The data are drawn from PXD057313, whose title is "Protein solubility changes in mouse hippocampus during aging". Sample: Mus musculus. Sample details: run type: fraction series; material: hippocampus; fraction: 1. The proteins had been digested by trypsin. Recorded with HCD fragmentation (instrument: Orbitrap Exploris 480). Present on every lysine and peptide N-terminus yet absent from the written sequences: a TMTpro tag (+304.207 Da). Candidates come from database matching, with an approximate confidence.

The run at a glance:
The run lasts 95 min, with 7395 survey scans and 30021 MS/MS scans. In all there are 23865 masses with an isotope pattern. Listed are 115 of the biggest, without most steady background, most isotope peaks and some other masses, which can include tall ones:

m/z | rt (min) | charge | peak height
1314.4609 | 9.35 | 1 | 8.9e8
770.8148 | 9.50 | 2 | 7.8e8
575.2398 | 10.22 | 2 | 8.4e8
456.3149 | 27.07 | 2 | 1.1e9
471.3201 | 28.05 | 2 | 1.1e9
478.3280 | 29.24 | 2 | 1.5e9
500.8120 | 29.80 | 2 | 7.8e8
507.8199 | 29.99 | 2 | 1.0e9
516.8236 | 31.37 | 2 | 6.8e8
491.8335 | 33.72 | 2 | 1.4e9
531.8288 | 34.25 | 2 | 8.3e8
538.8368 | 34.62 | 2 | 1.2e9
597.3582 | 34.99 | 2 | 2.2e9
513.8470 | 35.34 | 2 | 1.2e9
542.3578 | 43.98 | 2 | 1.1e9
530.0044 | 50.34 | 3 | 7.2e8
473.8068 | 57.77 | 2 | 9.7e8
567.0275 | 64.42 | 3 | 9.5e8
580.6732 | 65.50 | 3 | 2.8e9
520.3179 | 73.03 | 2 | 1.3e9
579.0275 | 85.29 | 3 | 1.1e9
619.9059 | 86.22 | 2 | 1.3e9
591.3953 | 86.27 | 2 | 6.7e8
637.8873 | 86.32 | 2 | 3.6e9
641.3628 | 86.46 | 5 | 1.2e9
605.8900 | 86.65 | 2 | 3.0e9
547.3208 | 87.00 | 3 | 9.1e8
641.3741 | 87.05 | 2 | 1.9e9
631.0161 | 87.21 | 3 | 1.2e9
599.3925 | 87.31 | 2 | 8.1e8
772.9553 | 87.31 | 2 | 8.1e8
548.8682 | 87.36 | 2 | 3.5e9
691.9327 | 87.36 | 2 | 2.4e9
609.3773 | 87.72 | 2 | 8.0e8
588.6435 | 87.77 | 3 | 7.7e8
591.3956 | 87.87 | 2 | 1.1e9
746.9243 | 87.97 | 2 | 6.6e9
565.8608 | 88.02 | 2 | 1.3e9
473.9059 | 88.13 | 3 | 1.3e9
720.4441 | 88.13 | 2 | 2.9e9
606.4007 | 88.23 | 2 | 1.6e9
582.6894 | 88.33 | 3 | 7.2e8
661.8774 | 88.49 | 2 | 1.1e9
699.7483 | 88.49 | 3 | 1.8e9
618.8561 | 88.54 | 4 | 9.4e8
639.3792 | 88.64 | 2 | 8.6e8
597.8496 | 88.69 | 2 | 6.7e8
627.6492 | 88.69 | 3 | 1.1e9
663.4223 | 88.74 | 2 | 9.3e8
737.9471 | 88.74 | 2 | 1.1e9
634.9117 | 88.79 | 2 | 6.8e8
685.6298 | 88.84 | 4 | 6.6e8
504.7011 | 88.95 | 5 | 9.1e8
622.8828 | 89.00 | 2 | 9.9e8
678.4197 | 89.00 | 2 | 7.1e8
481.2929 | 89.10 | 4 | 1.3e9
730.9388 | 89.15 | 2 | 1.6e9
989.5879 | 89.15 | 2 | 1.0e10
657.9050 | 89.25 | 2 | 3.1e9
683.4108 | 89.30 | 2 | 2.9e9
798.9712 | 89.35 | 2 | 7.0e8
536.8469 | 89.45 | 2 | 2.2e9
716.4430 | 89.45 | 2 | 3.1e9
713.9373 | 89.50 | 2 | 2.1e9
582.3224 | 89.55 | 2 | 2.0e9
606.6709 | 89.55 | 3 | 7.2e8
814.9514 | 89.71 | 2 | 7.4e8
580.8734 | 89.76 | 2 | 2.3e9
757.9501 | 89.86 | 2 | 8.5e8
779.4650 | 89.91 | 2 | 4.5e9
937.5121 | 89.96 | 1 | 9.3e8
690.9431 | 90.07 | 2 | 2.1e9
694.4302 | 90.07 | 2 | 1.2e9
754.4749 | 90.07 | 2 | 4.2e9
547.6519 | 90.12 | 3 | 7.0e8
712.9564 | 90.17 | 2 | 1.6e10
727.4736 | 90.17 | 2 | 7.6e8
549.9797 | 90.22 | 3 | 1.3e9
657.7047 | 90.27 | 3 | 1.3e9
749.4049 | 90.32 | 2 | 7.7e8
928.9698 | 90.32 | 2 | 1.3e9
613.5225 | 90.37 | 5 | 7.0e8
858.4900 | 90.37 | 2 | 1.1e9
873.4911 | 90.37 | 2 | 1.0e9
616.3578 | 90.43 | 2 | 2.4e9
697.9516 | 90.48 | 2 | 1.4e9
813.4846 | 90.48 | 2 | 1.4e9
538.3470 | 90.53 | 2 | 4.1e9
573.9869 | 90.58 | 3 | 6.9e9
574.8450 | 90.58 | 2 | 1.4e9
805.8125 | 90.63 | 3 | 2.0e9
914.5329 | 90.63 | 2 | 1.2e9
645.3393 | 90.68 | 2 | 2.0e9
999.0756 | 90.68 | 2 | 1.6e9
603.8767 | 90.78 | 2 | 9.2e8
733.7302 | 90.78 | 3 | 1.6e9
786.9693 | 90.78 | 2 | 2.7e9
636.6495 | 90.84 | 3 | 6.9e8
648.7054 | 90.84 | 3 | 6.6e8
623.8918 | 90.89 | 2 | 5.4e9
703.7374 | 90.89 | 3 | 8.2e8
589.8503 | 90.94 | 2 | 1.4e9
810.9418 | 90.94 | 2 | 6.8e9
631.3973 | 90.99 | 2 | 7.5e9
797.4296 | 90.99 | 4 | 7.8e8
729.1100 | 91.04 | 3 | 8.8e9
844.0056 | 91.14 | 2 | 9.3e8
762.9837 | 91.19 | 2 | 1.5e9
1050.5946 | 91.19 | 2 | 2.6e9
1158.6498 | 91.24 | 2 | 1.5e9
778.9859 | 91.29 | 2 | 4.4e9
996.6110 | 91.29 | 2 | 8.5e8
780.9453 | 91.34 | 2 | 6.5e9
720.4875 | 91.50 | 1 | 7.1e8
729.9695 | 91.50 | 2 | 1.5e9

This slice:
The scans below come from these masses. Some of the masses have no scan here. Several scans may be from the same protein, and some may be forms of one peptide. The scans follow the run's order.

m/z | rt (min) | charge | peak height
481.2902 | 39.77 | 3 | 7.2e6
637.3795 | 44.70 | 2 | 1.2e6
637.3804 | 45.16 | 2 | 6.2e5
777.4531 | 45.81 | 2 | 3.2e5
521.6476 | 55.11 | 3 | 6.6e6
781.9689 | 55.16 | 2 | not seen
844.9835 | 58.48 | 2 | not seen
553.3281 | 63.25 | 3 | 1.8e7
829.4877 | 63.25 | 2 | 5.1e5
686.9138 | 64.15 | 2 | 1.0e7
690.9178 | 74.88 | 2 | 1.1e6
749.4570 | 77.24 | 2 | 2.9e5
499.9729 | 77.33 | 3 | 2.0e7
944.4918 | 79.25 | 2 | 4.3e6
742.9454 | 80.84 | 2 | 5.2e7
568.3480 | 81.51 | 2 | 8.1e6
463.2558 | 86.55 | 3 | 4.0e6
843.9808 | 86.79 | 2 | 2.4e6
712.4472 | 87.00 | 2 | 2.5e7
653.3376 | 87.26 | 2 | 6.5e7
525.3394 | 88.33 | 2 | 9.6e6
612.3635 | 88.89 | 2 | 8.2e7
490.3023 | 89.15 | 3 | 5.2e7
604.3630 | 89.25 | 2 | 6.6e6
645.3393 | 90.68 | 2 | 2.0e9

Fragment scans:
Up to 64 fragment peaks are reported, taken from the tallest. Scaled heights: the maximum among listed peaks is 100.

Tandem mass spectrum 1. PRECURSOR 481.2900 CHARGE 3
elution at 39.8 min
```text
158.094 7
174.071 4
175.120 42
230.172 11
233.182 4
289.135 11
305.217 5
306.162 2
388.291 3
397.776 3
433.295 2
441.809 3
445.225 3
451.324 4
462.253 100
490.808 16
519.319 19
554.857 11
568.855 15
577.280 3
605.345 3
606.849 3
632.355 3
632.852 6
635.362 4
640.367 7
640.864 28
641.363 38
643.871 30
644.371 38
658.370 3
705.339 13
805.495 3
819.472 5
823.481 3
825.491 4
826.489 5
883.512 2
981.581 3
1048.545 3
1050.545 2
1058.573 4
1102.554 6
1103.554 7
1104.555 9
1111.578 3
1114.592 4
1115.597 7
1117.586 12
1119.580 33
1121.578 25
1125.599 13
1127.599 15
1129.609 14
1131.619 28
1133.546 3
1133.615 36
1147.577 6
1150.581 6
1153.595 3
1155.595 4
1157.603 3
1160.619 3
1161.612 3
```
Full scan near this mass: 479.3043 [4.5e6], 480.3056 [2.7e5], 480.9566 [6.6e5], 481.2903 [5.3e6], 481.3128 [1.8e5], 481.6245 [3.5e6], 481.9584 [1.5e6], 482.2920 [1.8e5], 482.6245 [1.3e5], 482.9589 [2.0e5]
Match: KGADGVMR [99%]
From: Clathrin coat assembly protein AP180 (Snap91, Q61548)
Matched peaks:
y1 +R	175.120
y2 +M	306.162
y4 +GV	462.253
y5 +D	577.280
y7 +GA	705.339
b2²⁺ +KG	397.776
b3²⁺ +A	433.295
b4²⁺ +D	490.808
b5²⁺ +G	519.319
b6²⁺ +V	568.855
y1-NH3	158.094
y2-NH3	289.135
y4-NH3	445.225
cleaved tag	305.217

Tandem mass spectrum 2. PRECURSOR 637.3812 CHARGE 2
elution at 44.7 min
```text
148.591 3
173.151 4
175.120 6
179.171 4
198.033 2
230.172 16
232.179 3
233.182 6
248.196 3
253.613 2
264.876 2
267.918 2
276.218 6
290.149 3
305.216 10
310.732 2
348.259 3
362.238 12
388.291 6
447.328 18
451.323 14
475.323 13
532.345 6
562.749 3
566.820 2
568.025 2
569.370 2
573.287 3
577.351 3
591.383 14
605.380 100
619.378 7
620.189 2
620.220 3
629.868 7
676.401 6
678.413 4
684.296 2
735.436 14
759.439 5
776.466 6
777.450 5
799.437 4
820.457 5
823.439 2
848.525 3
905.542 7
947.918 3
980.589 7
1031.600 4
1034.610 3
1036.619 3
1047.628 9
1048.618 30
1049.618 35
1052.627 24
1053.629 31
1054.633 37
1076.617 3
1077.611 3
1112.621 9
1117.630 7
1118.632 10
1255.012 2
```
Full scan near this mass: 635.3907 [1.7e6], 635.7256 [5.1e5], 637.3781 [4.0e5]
Match: GIGSGM[Oxidation]K [90%]
From: Ephrin type-A receptor 4 (Epha4, Q03137)
Matched peaks:
y1 +K	451.323
y5	799.437
b1 +G	362.238
b2 +I	475.323
b3 +G	532.345
b4 +S	619.378
b5 +G	676.401
b6 +M[Oxidation]	823.439
y4-CH4SO	678.413
y5-CH4SO	735.436
y6-CH4SO	848.525
b6-CH4SO	759.439
a2	447.328
a4	591.383
precursor-CH4SO²⁺	605.380
cleaved tag	305.216

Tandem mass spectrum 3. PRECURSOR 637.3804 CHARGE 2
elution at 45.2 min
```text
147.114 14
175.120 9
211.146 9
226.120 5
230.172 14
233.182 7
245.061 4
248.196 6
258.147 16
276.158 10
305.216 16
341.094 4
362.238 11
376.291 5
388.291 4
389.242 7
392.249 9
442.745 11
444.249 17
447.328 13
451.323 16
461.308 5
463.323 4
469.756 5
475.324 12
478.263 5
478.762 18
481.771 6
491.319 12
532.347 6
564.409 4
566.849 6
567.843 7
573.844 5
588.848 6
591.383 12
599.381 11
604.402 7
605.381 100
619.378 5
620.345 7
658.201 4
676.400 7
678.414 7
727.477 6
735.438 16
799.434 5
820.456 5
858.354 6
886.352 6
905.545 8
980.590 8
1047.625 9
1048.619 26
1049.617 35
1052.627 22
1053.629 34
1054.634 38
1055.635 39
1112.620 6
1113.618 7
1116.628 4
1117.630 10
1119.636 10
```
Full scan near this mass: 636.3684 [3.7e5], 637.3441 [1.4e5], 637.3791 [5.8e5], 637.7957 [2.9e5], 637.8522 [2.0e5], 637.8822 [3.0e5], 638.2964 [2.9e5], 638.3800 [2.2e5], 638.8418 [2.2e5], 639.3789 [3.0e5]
The same precursor as scan 2. Recurring here: that scan's b1, b2, b3, b4, b5, y1 and y5.
Match: GIGSGM[Oxidation]K [90%]
From: Ephrin type-A receptor 4 (Epha4, Q03137)
Matched peaks:
y1 +K	451.323
y5	799.434
b1 +G	362.238
b2 +I	475.324
b3 +G	532.347
b4 +S	619.378
b5 +G	676.400
y4-CH4SO	678.414
y5-CH4SO	735.438
a2	447.328
a4	591.383
precursor-CH4SO²⁺	605.381
cleaved tag	305.216

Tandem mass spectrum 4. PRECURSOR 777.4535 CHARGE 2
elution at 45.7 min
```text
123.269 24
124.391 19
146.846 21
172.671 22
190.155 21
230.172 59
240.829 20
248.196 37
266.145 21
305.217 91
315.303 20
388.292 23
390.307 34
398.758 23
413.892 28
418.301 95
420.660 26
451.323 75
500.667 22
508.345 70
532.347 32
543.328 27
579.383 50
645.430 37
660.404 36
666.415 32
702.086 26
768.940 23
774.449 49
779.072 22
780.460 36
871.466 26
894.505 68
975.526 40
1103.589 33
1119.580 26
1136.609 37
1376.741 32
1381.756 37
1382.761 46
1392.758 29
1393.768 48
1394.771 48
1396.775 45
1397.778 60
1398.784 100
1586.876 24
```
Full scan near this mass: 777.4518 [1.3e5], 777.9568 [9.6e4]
Match: LNQNNSAGK [99%]
From: Centrosomal protein of 41 kDa (Cep41, Q99NF3)
Matched peaks:
y1 +K	451.323
y2 +G	508.345
y3 +A	579.383
y4 +S	666.415
y5 +N	780.460
y6 +N	894.505
y8 +NQ	1136.609
b1 +L	418.301
b2 +N	532.347
b3 +Q	660.404
b4 +N	774.449
b6 +NS	975.526
b8 +AG	1103.589
y8-NH3	1119.580
b5-NH3	871.466
a1	390.307
precursor-NH3²⁺	768.940
cleaved tag	305.217

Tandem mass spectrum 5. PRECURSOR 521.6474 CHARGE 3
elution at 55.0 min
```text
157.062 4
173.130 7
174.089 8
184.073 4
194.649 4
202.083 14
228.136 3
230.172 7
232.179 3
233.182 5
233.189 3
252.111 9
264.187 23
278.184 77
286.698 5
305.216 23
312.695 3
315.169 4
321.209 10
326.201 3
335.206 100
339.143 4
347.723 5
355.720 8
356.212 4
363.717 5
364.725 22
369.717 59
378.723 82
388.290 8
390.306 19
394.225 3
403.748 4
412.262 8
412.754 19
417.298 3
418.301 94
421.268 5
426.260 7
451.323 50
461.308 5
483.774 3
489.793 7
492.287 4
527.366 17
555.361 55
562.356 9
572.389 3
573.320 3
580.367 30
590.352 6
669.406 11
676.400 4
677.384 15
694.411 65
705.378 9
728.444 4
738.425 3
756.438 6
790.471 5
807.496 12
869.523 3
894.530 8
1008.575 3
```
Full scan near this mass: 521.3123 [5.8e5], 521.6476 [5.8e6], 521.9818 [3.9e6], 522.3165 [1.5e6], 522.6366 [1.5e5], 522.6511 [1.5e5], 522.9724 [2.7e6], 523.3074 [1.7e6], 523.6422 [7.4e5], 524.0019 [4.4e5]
Match: LHNSLNEK [99%]
From: E3 UFM1-protein ligase 1 (Ufl1, Q8CCJ3)
Matched peaks:
y1 +K	451.323
y2 +E	580.367
y3 +N	694.411
y4 +L	807.496
y5 +S	894.530
y6 +N	1008.575
y7²⁺ +H	573.320
b1 +L	418.301
b2 +H	555.361
b2²⁺	278.184
b3 +N	669.406
b3²⁺	335.206
b4 +S	756.438
b4²⁺	378.723
b5 +L	869.523
b6²⁺ +N	492.287
y2-H2O	562.356
y3-H2O	676.400
y3-NH3	677.384
y4-NH3	790.471
b3-H2O²⁺	326.201
b4-H2O	738.425
b4-H2O²⁺	369.717
b5-H2O²⁺	426.260
b6-NH3²⁺	483.774
a1	390.306
a2	527.366
a4	728.444
NS-CO internal	174.089
NS-H2O internal	184.073
NS internal	202.083
LN internal	228.136
HN internal	252.111
NSL internal	315.169
HNS internal	339.143
cleaved tag	305.216

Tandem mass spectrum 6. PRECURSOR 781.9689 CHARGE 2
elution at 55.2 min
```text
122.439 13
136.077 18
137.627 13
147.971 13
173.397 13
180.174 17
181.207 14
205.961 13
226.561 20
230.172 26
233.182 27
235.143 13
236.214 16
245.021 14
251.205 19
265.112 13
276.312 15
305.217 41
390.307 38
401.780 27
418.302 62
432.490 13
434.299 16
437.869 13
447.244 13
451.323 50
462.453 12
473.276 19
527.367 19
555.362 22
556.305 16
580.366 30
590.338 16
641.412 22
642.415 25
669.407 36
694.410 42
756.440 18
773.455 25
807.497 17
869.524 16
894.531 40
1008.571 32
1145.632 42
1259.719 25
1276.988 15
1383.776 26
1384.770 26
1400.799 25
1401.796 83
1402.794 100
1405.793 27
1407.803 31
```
The same neutral mass as scan 5, in a different charge state and at about the same time. Recurring here: scan 5's b4, b5, y1, y2, y3, y4, y5 and y6.
Match: LHNSLNEK [99%]
From: E3 UFM1-protein ligase 1 (Ufl1, Q8CCJ3)
Matched peaks:
y1 +K	451.323
y2 +E	580.366
y3 +N	694.410
y4 +L	807.497
y5 +S	894.531
y6 +N	1008.571
y7 +H	1145.632
b1 +L	418.302
b2 +H	555.362
b3 +N	669.407
b4 +S	756.440
b5 +L	869.524
y1-NH3	434.299
a1	390.307
a2	527.367
a3	641.412
precursor-NH3²⁺	773.455
cleaved tag	305.217

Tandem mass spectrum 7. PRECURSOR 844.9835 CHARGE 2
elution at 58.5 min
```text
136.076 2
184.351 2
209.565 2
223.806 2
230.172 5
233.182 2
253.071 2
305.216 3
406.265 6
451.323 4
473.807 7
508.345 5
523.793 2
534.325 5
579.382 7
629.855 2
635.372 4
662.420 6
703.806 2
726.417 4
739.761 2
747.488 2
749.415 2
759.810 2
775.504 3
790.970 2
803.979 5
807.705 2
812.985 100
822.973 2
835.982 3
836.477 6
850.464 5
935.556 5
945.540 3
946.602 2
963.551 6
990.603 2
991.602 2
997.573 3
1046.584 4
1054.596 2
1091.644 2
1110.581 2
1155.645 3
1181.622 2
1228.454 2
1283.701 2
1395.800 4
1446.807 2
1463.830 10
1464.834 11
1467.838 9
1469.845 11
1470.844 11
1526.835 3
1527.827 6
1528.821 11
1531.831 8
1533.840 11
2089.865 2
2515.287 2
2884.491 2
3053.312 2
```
Match: TQTGGTIM[Oxidation]AGK [99%]
From: Histone deacetylase 11 (Hdac11, Q91WA3)
Matched peaks:
y1 +K	451.323
y2 +G	508.345
y3 +A	579.382
y4 +M[Oxidation]	726.417
y7 +GTI	997.573
y8 +G	1054.596
y9 +T	1155.645
y10 +Q	1283.701
b1 +T	406.265
b2 +Q	534.325
b3 +T	635.372
b5 +GG	749.415
b6 +T	850.464
b7 +I	963.551
b8 +M[Oxidation]	1110.581
b9 +A	1181.622
y4-CH4SO	662.420
y5-CH4SO	775.504
y8-CH4SO	990.603
y9-CH4SO	1091.644
b7-H2O	945.540
b8-CH4SO	1046.584
a7	935.556
precursor-CH4SO²⁺	812.985
precursor-H2O²⁺	835.982
precursor-NH3²⁺	836.477
cleaved tag	305.216
y8-CH4SO M+1	991.602

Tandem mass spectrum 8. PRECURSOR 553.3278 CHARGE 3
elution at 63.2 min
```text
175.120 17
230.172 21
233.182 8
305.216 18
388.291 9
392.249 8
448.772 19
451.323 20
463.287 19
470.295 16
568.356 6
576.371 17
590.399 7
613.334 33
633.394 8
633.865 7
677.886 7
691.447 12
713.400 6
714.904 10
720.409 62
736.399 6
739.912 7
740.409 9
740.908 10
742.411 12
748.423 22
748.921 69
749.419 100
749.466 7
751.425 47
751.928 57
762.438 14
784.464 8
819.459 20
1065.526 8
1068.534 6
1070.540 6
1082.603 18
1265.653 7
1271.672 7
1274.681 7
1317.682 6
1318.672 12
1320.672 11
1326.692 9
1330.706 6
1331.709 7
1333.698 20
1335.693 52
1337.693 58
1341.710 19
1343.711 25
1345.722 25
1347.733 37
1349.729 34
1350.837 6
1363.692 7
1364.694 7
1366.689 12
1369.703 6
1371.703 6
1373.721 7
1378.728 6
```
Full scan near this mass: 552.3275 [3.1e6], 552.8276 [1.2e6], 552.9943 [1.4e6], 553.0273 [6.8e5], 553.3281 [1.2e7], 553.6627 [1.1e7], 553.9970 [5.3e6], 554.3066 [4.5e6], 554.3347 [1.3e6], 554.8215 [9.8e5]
Match: SAIGEGMTRK [90%]
From: V-type proton ATPase subunit B, brain isoform (Atp6v1b2, P62814) (or a close relative)
Matched peaks:
y1 +K	451.323
y5²⁺	448.772
y7 +GE	1082.603
y9²⁺ +AI	633.865
b1 +S	392.249
b2 +A	463.287
b3 +I	576.371
b4 +G	633.394
b5 +E	762.438
b6 +G	819.459
y2-NH3	590.399
y3-NH3	691.447
cleaved tag	305.216

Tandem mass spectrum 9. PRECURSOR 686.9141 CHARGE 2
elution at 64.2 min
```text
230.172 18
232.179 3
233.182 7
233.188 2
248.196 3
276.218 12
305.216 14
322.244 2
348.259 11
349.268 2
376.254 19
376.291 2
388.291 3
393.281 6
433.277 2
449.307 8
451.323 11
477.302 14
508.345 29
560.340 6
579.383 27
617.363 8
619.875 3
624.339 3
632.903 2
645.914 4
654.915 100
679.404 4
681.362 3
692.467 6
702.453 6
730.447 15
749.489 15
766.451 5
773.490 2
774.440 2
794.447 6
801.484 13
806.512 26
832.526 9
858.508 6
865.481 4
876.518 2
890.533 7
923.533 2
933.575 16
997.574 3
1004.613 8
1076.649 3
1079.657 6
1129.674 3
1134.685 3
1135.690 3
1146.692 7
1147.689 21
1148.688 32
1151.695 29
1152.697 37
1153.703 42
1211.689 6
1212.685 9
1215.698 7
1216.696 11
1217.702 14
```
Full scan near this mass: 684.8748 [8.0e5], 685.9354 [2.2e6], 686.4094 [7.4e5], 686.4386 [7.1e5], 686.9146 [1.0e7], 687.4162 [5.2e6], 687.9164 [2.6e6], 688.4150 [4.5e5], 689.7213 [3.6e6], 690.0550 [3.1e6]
Match: ATM[Oxidation]GLAGK [99%]
From: Alpha-1,3/1,6-mannosyltransferase ALG2 (Alg2, Q9DBE8)
Matched peaks:
y1 +K	451.323
y2 +G	508.345
y3 +A	579.383
y4 +L	692.467
y5 +G	749.489
y7 +TM[Oxidation]	997.574
b1 +A	376.254
b2 +T	477.302
b3 +M[Oxidation]	624.339
b4 +G	681.362
b5 +L	794.447
b6 +A	865.481
y6-CH4SO	832.526
y7-CH4SO	933.575
b3-CH4SO	560.340
b4-CH4SO	617.363
b5-CH4SO	730.447
b6-CH4SO	801.484
b7-CH4SO	858.508
a1	348.259
a2	449.307
a5	766.451
precursor-CH4SO²⁺	654.915
cleaved tag	305.216

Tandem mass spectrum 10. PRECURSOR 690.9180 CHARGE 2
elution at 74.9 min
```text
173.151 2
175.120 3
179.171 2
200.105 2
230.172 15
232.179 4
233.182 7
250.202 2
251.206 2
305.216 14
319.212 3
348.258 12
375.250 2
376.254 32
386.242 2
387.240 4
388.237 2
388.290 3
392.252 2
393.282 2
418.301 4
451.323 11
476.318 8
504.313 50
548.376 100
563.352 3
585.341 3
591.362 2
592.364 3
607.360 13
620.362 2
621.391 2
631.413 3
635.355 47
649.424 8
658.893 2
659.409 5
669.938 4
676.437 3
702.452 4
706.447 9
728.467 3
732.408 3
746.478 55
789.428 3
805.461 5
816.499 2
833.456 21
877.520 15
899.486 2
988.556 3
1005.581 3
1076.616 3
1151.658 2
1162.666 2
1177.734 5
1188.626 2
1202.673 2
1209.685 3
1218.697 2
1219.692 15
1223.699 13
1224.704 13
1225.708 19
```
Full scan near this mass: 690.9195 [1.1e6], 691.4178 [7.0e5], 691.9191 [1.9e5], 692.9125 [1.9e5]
Match: AQMPTPK [99%]
From: DENN domain-containing protein 4B (Dennd4b, Q3U1Y4)
Matched peaks:
y1 +K	451.323
y2 +P	548.376
y3 +T	649.424
y4 +P	746.478
y5 +M	877.520
y6 +Q	1005.581
b1 +A	376.254
b2 +Q	504.313
b3 +M	635.355
b4 +P	732.408
b5 +T	833.456
y3-H2O	631.413
y4-H2O	728.467
y6-NH3	988.556
a1	348.258
a2	476.318
a3	607.360
a5	805.461
cleaved tag	305.216

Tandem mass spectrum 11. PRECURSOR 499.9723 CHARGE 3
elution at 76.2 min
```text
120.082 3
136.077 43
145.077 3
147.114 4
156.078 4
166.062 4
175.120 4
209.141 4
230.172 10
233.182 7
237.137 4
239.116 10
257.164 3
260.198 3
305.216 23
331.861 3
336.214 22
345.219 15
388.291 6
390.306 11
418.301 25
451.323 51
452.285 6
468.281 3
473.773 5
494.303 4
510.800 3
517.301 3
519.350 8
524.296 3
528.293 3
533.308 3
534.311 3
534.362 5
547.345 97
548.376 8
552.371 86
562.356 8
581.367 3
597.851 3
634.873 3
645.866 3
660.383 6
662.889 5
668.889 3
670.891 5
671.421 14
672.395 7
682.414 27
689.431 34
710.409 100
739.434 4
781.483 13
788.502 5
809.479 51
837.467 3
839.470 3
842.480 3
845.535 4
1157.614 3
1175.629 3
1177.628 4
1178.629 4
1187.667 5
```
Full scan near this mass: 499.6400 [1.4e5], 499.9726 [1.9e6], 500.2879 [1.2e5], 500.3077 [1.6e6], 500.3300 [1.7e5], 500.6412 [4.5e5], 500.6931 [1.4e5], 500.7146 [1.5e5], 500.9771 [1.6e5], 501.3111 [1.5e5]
Match: IEYVHTK [99%]
From: Casein kinase I isoform alpha (Csnk1a1, Q8BK63)
Matched peaks:
y1 +K	451.323
y2 +T	552.371
y3 +H	689.431
y3²⁺	345.219
y4 +V	788.502
b1 +I	418.301
b2 +E	547.345
b3 +Y	710.409
b4 +V	809.479
b5²⁺ +H	473.773
b6²⁺ +T	524.296
y2-H2O	534.362
y3-H2O	671.421
y3-H2O²⁺	336.214
a1	390.306
a2	519.350
a3	682.414
a4	781.483
VH-CO internal	209.141
VH internal	237.137
HT internal	239.116
Imm-Y	136.077
cleaved tag	305.216

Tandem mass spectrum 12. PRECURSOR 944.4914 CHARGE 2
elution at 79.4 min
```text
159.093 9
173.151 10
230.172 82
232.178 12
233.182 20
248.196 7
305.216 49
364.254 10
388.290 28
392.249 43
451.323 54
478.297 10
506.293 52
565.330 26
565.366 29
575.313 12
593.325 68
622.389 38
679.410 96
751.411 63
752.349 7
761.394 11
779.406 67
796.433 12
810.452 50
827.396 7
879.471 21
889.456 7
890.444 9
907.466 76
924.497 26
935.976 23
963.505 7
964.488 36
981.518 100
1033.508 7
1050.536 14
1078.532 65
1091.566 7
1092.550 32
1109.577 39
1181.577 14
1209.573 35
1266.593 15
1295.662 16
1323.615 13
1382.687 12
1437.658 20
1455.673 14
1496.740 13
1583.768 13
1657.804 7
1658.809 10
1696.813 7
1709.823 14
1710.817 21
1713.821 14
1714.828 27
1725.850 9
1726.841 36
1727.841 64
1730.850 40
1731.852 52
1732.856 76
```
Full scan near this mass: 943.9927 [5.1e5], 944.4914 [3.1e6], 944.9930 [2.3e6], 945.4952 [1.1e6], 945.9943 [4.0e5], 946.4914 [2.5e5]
Match: SNSWQGNMGGNK [99%]
From: Disintegrin and metalloproteinase domain-containing protein 22 (Adam22, Q9R1V6)
Matched peaks:
y1 +K	451.323
y2 +N	565.366
y3 +G	622.389
y4 +G	679.410
y5 +M	810.452
y6 +N	924.497
y7 +G	981.518
y8 +Q	1109.577
y9 +W	1295.662
y10 +S	1382.687
y11 +N	1496.740
b1 +S	392.249
b2 +N	506.293
b3 +S	593.325
b4 +W	779.406
b5 +Q	907.466
b6 +G	964.488
b7 +N	1078.532
b8 +M	1209.573
b9 +G	1266.593
b10 +G	1323.615
b11 +N	1437.658
y8-NH3	1092.550
b3-H2O	575.313
b4-H2O	761.394
b5-H2O	889.456
b5-NH3	890.444
a1	364.254
a2	478.297
a3	565.330
a4	751.411
a5	879.471
a7	1050.536
a8	1181.577
precursor-NH3²⁺	935.976
Imm-W	159.093
cleaved tag	305.216

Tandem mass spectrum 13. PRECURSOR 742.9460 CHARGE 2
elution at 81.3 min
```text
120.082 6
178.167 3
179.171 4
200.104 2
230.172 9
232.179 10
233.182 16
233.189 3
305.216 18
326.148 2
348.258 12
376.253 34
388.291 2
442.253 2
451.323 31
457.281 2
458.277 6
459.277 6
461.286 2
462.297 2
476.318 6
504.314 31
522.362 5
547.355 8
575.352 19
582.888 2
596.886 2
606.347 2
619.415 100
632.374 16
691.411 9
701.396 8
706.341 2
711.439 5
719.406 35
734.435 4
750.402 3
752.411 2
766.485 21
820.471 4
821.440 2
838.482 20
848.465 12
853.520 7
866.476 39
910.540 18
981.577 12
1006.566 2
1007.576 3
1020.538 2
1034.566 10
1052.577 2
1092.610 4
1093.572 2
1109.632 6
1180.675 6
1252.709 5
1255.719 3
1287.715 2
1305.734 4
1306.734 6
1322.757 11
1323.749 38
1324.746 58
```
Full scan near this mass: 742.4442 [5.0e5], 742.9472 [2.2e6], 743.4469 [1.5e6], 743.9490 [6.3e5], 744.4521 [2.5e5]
Match: AQAGSFPAK [99%]
From: Leucine-rich repeat-containing protein 7 (Lrrc7, Q80TE7)
Matched peaks:
y1 +K	451.323
y2 +A	522.362
y3 +P	619.415
y4 +F	766.485
y5 +S	853.520
y6 +G	910.540
y7 +A	981.577
y8 +Q	1109.632
b1 +A	376.253
b2 +Q	504.314
b3 +A	575.352
b4 +G	632.374
b5 +S	719.406
b6 +F	866.476
b8 +PA	1034.566
y8-NH3	1092.610
b5-H2O	701.396
b6-H2O	848.465
a1	348.258
a2	476.318
a3	547.355
a5	691.411
a6	838.482
a8	1006.566
precursor-NH3²⁺	734.435
QA internal	200.104
Imm-F	120.082
cleaved tag	305.216

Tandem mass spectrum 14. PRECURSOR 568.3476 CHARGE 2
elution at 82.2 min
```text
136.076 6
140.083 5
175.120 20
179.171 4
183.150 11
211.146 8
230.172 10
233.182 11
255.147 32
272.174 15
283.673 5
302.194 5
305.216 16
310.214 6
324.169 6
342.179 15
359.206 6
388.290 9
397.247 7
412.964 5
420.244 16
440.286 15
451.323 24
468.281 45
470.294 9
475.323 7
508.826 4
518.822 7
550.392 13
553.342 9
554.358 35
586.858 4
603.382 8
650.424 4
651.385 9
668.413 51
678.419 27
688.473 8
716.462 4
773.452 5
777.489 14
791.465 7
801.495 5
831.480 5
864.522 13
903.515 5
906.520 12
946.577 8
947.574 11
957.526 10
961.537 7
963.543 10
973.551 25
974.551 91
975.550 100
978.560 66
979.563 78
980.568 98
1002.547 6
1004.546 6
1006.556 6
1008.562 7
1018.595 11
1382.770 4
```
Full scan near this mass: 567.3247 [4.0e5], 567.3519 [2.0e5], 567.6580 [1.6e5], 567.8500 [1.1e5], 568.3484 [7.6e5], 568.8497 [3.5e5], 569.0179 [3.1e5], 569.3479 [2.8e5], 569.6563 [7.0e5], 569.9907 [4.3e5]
Match: YPIVSPR [99%]
From: Aggrecan core protein (Acan, Q61282)
Matched peaks:
y1 +R	175.120
y2 +P	272.174
y3 +S	359.206
y6 +PIV	668.413
b1 +Y	468.281
b3 +PI	678.419
b4 +V	777.489
b5 +S	864.522
y2-NH3	255.147
y3-NH3	342.179
y6-NH3	651.385
a1	440.286
a3	650.424
PIV internal	310.214
PIVS internal	397.247
Imm-Y	136.076
cleaved tag	305.216

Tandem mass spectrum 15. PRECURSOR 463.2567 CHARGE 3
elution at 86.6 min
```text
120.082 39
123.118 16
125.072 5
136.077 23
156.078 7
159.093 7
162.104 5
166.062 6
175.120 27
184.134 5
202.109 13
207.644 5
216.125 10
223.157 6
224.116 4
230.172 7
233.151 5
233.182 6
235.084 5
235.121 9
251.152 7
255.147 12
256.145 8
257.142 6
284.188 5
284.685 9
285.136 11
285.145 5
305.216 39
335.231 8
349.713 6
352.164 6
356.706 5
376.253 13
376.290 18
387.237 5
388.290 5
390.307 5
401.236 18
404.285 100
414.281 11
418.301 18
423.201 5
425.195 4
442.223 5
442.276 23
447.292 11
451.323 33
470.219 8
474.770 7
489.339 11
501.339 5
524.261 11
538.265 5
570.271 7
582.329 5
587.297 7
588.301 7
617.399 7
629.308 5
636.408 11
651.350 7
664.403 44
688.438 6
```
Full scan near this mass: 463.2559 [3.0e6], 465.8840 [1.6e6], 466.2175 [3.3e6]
Match: VPYHFANHV [99%]
From: Palmitoyltransferase ZDHHC21 (Zdhhc21, Q9D270)
Matched peaks:
y2 +HV	255.147
y5 +FAN	587.297
b1 +V	404.285
b2 +P	501.339
b3 +Y	664.403
b4²⁺ +H	401.236
b5²⁺ +F	474.770
y3-NH3	352.164
y4-NH3	423.201
y5-NH3	570.271
a1	376.290
a3	636.408
HFAN internal	470.219
Imm-F	120.082
Imm-Y	136.077
cleaved tag	305.216

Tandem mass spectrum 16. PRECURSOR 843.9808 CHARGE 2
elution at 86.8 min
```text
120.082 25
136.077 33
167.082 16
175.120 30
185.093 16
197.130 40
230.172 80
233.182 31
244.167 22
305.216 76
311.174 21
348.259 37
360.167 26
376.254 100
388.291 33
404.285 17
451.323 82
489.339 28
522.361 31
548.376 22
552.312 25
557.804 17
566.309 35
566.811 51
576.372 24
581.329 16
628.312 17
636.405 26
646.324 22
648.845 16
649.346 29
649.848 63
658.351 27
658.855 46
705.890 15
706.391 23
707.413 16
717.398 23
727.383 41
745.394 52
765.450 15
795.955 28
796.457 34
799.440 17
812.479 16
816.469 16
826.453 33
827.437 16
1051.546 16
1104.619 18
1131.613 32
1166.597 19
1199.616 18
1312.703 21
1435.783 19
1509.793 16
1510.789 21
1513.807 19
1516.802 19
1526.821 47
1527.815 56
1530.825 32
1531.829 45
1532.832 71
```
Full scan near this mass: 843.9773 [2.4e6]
Match: ALSMNTENAK [99%]
From: Sodium bicarbonate cotransporter 3 (Slc4a7, Q8BTY2)
Matched peaks:
y1 +K	451.323
y2 +A	522.361
y3 +N	636.405
y4 +E	765.450
b1 +A	376.254
b2 +L	489.339
b3 +S	576.372
b4 +M	707.413
b7 +NTE	1051.546
a1	348.259
a3	548.376
cleaved tag	305.216

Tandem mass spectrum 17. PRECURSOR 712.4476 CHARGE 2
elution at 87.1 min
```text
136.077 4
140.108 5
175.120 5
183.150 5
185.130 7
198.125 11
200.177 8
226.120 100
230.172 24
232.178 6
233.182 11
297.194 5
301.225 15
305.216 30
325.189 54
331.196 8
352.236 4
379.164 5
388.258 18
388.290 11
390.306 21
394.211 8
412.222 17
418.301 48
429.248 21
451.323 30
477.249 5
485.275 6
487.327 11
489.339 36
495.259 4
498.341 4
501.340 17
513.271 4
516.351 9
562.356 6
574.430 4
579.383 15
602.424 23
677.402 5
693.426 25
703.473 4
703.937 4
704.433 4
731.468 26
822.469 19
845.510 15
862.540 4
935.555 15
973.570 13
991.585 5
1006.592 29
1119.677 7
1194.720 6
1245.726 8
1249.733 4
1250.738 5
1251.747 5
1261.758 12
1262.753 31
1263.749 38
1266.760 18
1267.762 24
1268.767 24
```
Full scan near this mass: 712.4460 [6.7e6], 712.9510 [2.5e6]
Match: IALENQK [99%]
From: Syntaxin-4 (Stx4, P70452)
Matched peaks:
y1 +K	451.323
y2 +Q	579.383
y3 +N	693.426
y4 +E	822.469
y5 +L	935.555
y6 +A	1006.592
b1 +I	418.301
b2 +A	489.339
b3 +L	602.424
b4 +E	731.468
b5 +N	845.510
b6 +Q	973.570
y2-NH3	562.356
a1	390.306
a3	574.430
a4	703.473
precursor-NH3²⁺	703.937
cleaved tag	305.216
precursor-NH3²⁺ M+1	704.433

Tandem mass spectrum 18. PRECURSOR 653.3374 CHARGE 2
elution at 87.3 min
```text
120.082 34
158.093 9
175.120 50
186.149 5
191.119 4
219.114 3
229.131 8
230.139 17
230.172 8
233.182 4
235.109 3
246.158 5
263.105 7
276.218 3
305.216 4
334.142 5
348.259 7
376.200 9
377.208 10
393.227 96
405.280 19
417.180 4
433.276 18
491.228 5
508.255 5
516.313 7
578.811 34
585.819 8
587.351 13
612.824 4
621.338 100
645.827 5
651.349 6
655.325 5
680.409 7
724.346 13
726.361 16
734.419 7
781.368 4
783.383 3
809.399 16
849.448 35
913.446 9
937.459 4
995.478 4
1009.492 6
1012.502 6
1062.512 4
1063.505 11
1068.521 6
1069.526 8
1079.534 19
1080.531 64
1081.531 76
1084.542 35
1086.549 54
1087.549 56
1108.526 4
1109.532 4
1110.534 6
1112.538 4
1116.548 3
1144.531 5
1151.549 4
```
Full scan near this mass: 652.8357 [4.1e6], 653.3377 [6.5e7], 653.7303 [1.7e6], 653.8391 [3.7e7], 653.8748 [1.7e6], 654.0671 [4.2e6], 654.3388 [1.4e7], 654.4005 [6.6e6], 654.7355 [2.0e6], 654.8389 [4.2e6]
Match: QM[Oxidation]AFDFAR [99%]
From: Clathrin coat assembly protein AP180 (Snap91, Q61548)
Matched peaks:
y1 +R	175.120
y2 +A	246.158
y3 +F	393.227
y4 +D	508.255
y5 +F	655.325
y6 +A	726.361
b1 +Q	433.276
b3 +M[Oxidation]A	651.349
b5 +FD	913.446
y1-NH3	158.093
y2-NH3	229.131
y3-NH3	376.200
y4-NH3	491.228
y7-CH4SO	809.399
b2-CH4SO	516.313
b3-CH4SO	587.351
b4-CH4SO	734.419
b5-CH4SO	849.448
a1	405.280
precursor-CH4SO²⁺	621.338
AFD internal	334.142
Imm-F	120.082
cleaved tag	305.216

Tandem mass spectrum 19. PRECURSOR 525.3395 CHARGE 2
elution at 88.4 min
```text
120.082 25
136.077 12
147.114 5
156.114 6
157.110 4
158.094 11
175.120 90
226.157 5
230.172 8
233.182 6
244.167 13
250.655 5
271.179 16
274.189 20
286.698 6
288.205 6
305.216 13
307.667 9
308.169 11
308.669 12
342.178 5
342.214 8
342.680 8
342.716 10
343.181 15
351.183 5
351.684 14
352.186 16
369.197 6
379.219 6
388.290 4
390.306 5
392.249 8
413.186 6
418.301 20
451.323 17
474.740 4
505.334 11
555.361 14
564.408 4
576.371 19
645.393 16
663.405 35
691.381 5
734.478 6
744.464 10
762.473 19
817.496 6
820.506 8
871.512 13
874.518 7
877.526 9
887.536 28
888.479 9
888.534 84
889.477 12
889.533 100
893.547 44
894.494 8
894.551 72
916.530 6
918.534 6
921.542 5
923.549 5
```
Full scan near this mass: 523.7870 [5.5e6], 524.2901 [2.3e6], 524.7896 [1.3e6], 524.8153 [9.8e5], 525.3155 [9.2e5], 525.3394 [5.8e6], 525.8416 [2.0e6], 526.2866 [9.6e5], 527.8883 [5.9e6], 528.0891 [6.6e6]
Match: SLASVIR [95%]
From: Teneurin-3 (Tenm3, Q9WTS6)
Matched peaks:
y1 +R	175.120
y2 +I	288.205
b1 +S	392.249
b2 +L	505.334
b3 +A	576.371
b4 +S	663.405
b5 +V	762.473
y1-H2O	157.110
y1-NH3	158.094
y2-NH3	271.179
b4-H2O	645.393
b5-H2O	744.464
a5	734.478
cleaved tag	305.216

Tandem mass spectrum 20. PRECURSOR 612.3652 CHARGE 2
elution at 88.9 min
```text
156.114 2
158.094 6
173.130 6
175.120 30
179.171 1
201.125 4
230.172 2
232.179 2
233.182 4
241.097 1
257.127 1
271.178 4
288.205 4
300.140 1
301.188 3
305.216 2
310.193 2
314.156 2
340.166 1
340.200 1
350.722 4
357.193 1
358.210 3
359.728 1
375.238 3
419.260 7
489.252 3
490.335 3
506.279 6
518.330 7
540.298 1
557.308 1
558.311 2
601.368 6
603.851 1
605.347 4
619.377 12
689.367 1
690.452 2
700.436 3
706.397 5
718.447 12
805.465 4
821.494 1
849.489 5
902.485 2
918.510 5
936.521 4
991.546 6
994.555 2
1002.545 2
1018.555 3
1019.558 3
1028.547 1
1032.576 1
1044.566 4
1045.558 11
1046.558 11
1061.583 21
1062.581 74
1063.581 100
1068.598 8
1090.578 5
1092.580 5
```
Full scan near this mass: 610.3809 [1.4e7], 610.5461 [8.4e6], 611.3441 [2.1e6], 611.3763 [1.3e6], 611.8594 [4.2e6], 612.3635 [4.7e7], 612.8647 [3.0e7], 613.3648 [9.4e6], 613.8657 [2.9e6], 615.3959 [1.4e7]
Match: NVTVMSLR [99%]
From: Leucine-rich repeat-containing protein 7 (Lrrc7, Q80TE7)
Matched peaks:
y1 +R	175.120
y2 +L	288.205
y3 +S	375.238
y4 +M	506.279
y5 +V	605.347
y6 +T	706.397
y7 +V	805.465
b1 +N	419.260
b2 +V	518.330
b3 +T	619.377
b4 +V	718.447
b5 +M	849.489
b6 +S	936.521
y1-NH3	158.094
y2-NH3	271.178
y3-NH3	358.210
y4-NH3	489.252
y6-NH3	689.367
b3-H2O	601.368
b4-H2O	700.436
b6-H2O	918.510
b7-NH3	1032.576
a2	490.335
a4	690.452
a5	821.494
precursor-NH3²⁺	603.851
cleaved tag	305.216

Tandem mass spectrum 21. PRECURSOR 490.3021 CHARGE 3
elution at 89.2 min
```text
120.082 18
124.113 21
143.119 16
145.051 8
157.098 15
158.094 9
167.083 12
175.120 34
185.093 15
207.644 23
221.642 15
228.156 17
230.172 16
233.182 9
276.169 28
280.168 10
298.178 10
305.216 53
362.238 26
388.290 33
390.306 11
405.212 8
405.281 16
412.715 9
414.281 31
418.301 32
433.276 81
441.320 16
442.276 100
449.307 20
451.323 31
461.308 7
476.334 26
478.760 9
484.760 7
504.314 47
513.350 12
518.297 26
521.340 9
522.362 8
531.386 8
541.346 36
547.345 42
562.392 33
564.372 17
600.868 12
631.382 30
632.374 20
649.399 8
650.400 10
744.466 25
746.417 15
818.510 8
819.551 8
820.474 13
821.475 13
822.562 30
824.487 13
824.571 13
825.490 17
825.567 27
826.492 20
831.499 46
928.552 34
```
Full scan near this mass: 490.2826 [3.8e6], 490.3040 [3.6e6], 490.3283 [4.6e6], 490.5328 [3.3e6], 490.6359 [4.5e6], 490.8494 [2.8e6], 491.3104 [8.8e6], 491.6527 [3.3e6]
Match: HVPSLILETR [99%]
From: Acetoacetyl-CoA synthetase (Aacs, Q9D2R0)
Matched peaks:
y1 +R	175.120
y2 +T	276.169
y3 +E	405.212
y4 +L	518.297
y5 +I	631.382
y6 +L	744.466
y7 +S	831.499
y8 +P	928.552
b1 +H	442.276
b1²⁺	221.642
b2 +V	541.346
y1-NH3	158.094
a1	414.281
a2	513.350
PSL-H2O internal	280.168
PSL internal	298.178
cleaved tag	305.216

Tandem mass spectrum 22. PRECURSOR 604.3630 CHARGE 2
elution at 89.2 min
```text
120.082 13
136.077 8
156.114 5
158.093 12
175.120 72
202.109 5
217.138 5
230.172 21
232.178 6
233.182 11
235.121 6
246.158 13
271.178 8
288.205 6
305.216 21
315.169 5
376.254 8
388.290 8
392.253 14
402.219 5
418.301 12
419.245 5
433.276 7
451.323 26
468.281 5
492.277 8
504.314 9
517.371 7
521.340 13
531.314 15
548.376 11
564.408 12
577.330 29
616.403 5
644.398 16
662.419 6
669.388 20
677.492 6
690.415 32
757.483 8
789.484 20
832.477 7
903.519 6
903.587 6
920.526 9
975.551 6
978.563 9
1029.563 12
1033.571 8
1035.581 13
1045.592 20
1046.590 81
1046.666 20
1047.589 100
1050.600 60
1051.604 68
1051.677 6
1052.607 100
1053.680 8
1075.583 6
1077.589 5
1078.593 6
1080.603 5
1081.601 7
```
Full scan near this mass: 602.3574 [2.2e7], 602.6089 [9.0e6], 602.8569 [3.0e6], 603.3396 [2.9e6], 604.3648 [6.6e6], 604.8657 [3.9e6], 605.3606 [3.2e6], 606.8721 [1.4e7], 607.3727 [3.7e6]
Match: ASNIVMLR [99%]
From: RNA-binding protein 10 (Rbm10, Q99KG3)
Matched peaks:
y1 +R	175.120
y2 +L	288.205
y3 +M	419.245
y7	832.477
b1 +A	376.254
b3 +SN	577.330
b4 +I	690.415
b5 +V	789.484
b6 +M	920.526
y1-NH3	158.093
y2-NH3	271.178
y3-NH3	402.219
a4	662.419
cleaved tag	305.216

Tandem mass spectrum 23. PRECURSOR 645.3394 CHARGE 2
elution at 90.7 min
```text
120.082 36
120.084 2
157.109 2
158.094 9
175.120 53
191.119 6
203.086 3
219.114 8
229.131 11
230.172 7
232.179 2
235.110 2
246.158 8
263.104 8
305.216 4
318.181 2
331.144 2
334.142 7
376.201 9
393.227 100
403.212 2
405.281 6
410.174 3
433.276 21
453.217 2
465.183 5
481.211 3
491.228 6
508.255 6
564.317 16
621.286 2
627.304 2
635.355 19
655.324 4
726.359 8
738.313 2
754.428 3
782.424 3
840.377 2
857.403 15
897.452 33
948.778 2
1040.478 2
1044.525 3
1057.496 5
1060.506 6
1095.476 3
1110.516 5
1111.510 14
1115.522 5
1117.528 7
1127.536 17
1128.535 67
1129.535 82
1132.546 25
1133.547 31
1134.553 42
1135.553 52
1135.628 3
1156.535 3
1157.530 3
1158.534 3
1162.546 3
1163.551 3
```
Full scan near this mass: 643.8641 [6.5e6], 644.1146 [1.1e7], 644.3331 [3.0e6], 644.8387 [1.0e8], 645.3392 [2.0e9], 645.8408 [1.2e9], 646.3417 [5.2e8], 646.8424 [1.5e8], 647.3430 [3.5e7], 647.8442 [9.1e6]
Compared with scan 18, this peptide measures about 16.00 Da lighter. Shared peaks include that scan's b1, y1, y2, y3, y4, y5 and y6. Moved by the same mass: that scan's b3 to 635.355, b5 to 897.452.
Match: QMAFDFAR [99%]
From: Clathrin coat assembly protein AP180 (Snap91, Q61548)
Matched peaks:
y1 +R	175.120
y2 +A	246.158
y3 +F	393.227
y4 +D	508.255
y5 +F	655.324
y6 +A	726.359
y7 +M	857.403
b1 +Q	433.276
b2 +M	564.317
b3 +A	635.355
b4 +F	782.424
b5 +D	897.452
b6 +F	1044.525
y1-H2O	157.109
y1-NH3	158.094
y2-NH3	229.131
y3-NH3	376.201
y4-NH3	491.228
y7-NH3	840.377
a1	405.281
a4	754.428
AF-CO internal	191.119
MA internal	203.086
AF internal	219.114
FD-CO internal	235.110
FD internal	263.104
AFD internal	334.142
FDF internal	410.174
MAFD internal	465.183
AFDF internal	481.211
Imm-F	120.082
cleaved tag	305.216

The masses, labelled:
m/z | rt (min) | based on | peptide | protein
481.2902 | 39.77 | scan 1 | KGADGVMR | Snap91
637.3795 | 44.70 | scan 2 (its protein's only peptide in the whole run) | GIGSGM[Oxidation]K | Epha4 (rests on one peptide)
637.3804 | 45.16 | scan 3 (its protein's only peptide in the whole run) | GIGSGM[Oxidation]K | Epha4 (rests on one peptide)
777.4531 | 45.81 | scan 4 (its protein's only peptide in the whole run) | LNQNNSAGK | Cep41 (rests on one peptide)
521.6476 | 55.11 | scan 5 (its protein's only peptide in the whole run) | LHNSLNEK | Ufl1 (rests on one peptide)
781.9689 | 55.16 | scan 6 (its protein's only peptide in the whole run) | LHNSLNEK | Ufl1 (rests on one peptide)
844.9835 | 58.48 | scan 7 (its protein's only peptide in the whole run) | TQTGGTIM[Oxidation]AGK | Hdac11 (rests on one peptide)
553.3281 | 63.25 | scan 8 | SAIGEGMTRK | Atp6v1b2 (or a close relative)
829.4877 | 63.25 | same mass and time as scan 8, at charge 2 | SAIGEGMTRK | Atp6v1b2 (or a close relative)
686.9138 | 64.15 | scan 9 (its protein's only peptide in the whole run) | ATM[Oxidation]GLAGK | Alg2 (rests on one peptide)
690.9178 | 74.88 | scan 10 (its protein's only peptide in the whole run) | AQMPTPK | Dennd4b (rests on one peptide)
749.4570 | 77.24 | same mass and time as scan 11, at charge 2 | IEYVHTK | Csnk1a1
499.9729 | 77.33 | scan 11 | IEYVHTK | Csnk1a1
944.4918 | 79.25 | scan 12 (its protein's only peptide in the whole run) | SNSWQGNMGGNK | Adam22 (rests on one peptide)
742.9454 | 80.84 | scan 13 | AQAGSFPAK | Lrrc7
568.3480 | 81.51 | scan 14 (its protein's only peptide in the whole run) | YPIVSPR | Acan (rests on one peptide)
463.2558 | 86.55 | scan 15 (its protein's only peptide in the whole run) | VPYHFANHV | Zdhhc21 (rests on one peptide)
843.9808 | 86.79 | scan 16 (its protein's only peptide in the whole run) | ALSMNTENAK | Slc4a7 (rests on one peptide)
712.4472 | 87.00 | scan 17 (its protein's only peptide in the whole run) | IALENQK | Stx4 (rests on one peptide)
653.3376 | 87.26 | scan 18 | QM[Oxidation]AFDFAR | Snap91
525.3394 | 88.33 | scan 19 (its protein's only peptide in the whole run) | SLASVIR | Tenm3 (rests on one peptide)
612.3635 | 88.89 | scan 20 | NVTVMSLR | Lrrc7
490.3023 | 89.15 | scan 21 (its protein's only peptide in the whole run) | HVPSLILETR | Aacs (rests on one peptide)
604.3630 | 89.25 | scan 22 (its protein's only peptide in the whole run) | ASNIVMLR | Rbm10 (rests on one peptide)
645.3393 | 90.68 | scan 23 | QMAFDFAR | Snap91

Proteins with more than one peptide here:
- Scans 1, 18 and 23: 2 peptides of Clathrin coat assembly protein AP180 (Snap91, Q61548). These scans cover residues 140-147 and 150-157 of its 901 residues.
- Scans 13 and 20: 2 peptides of Leucine-rich repeat-containing protein 7 (Lrrc7, Q80TE7). These scans cover residues 346-353 and 1184-1192 of its 1490 residues.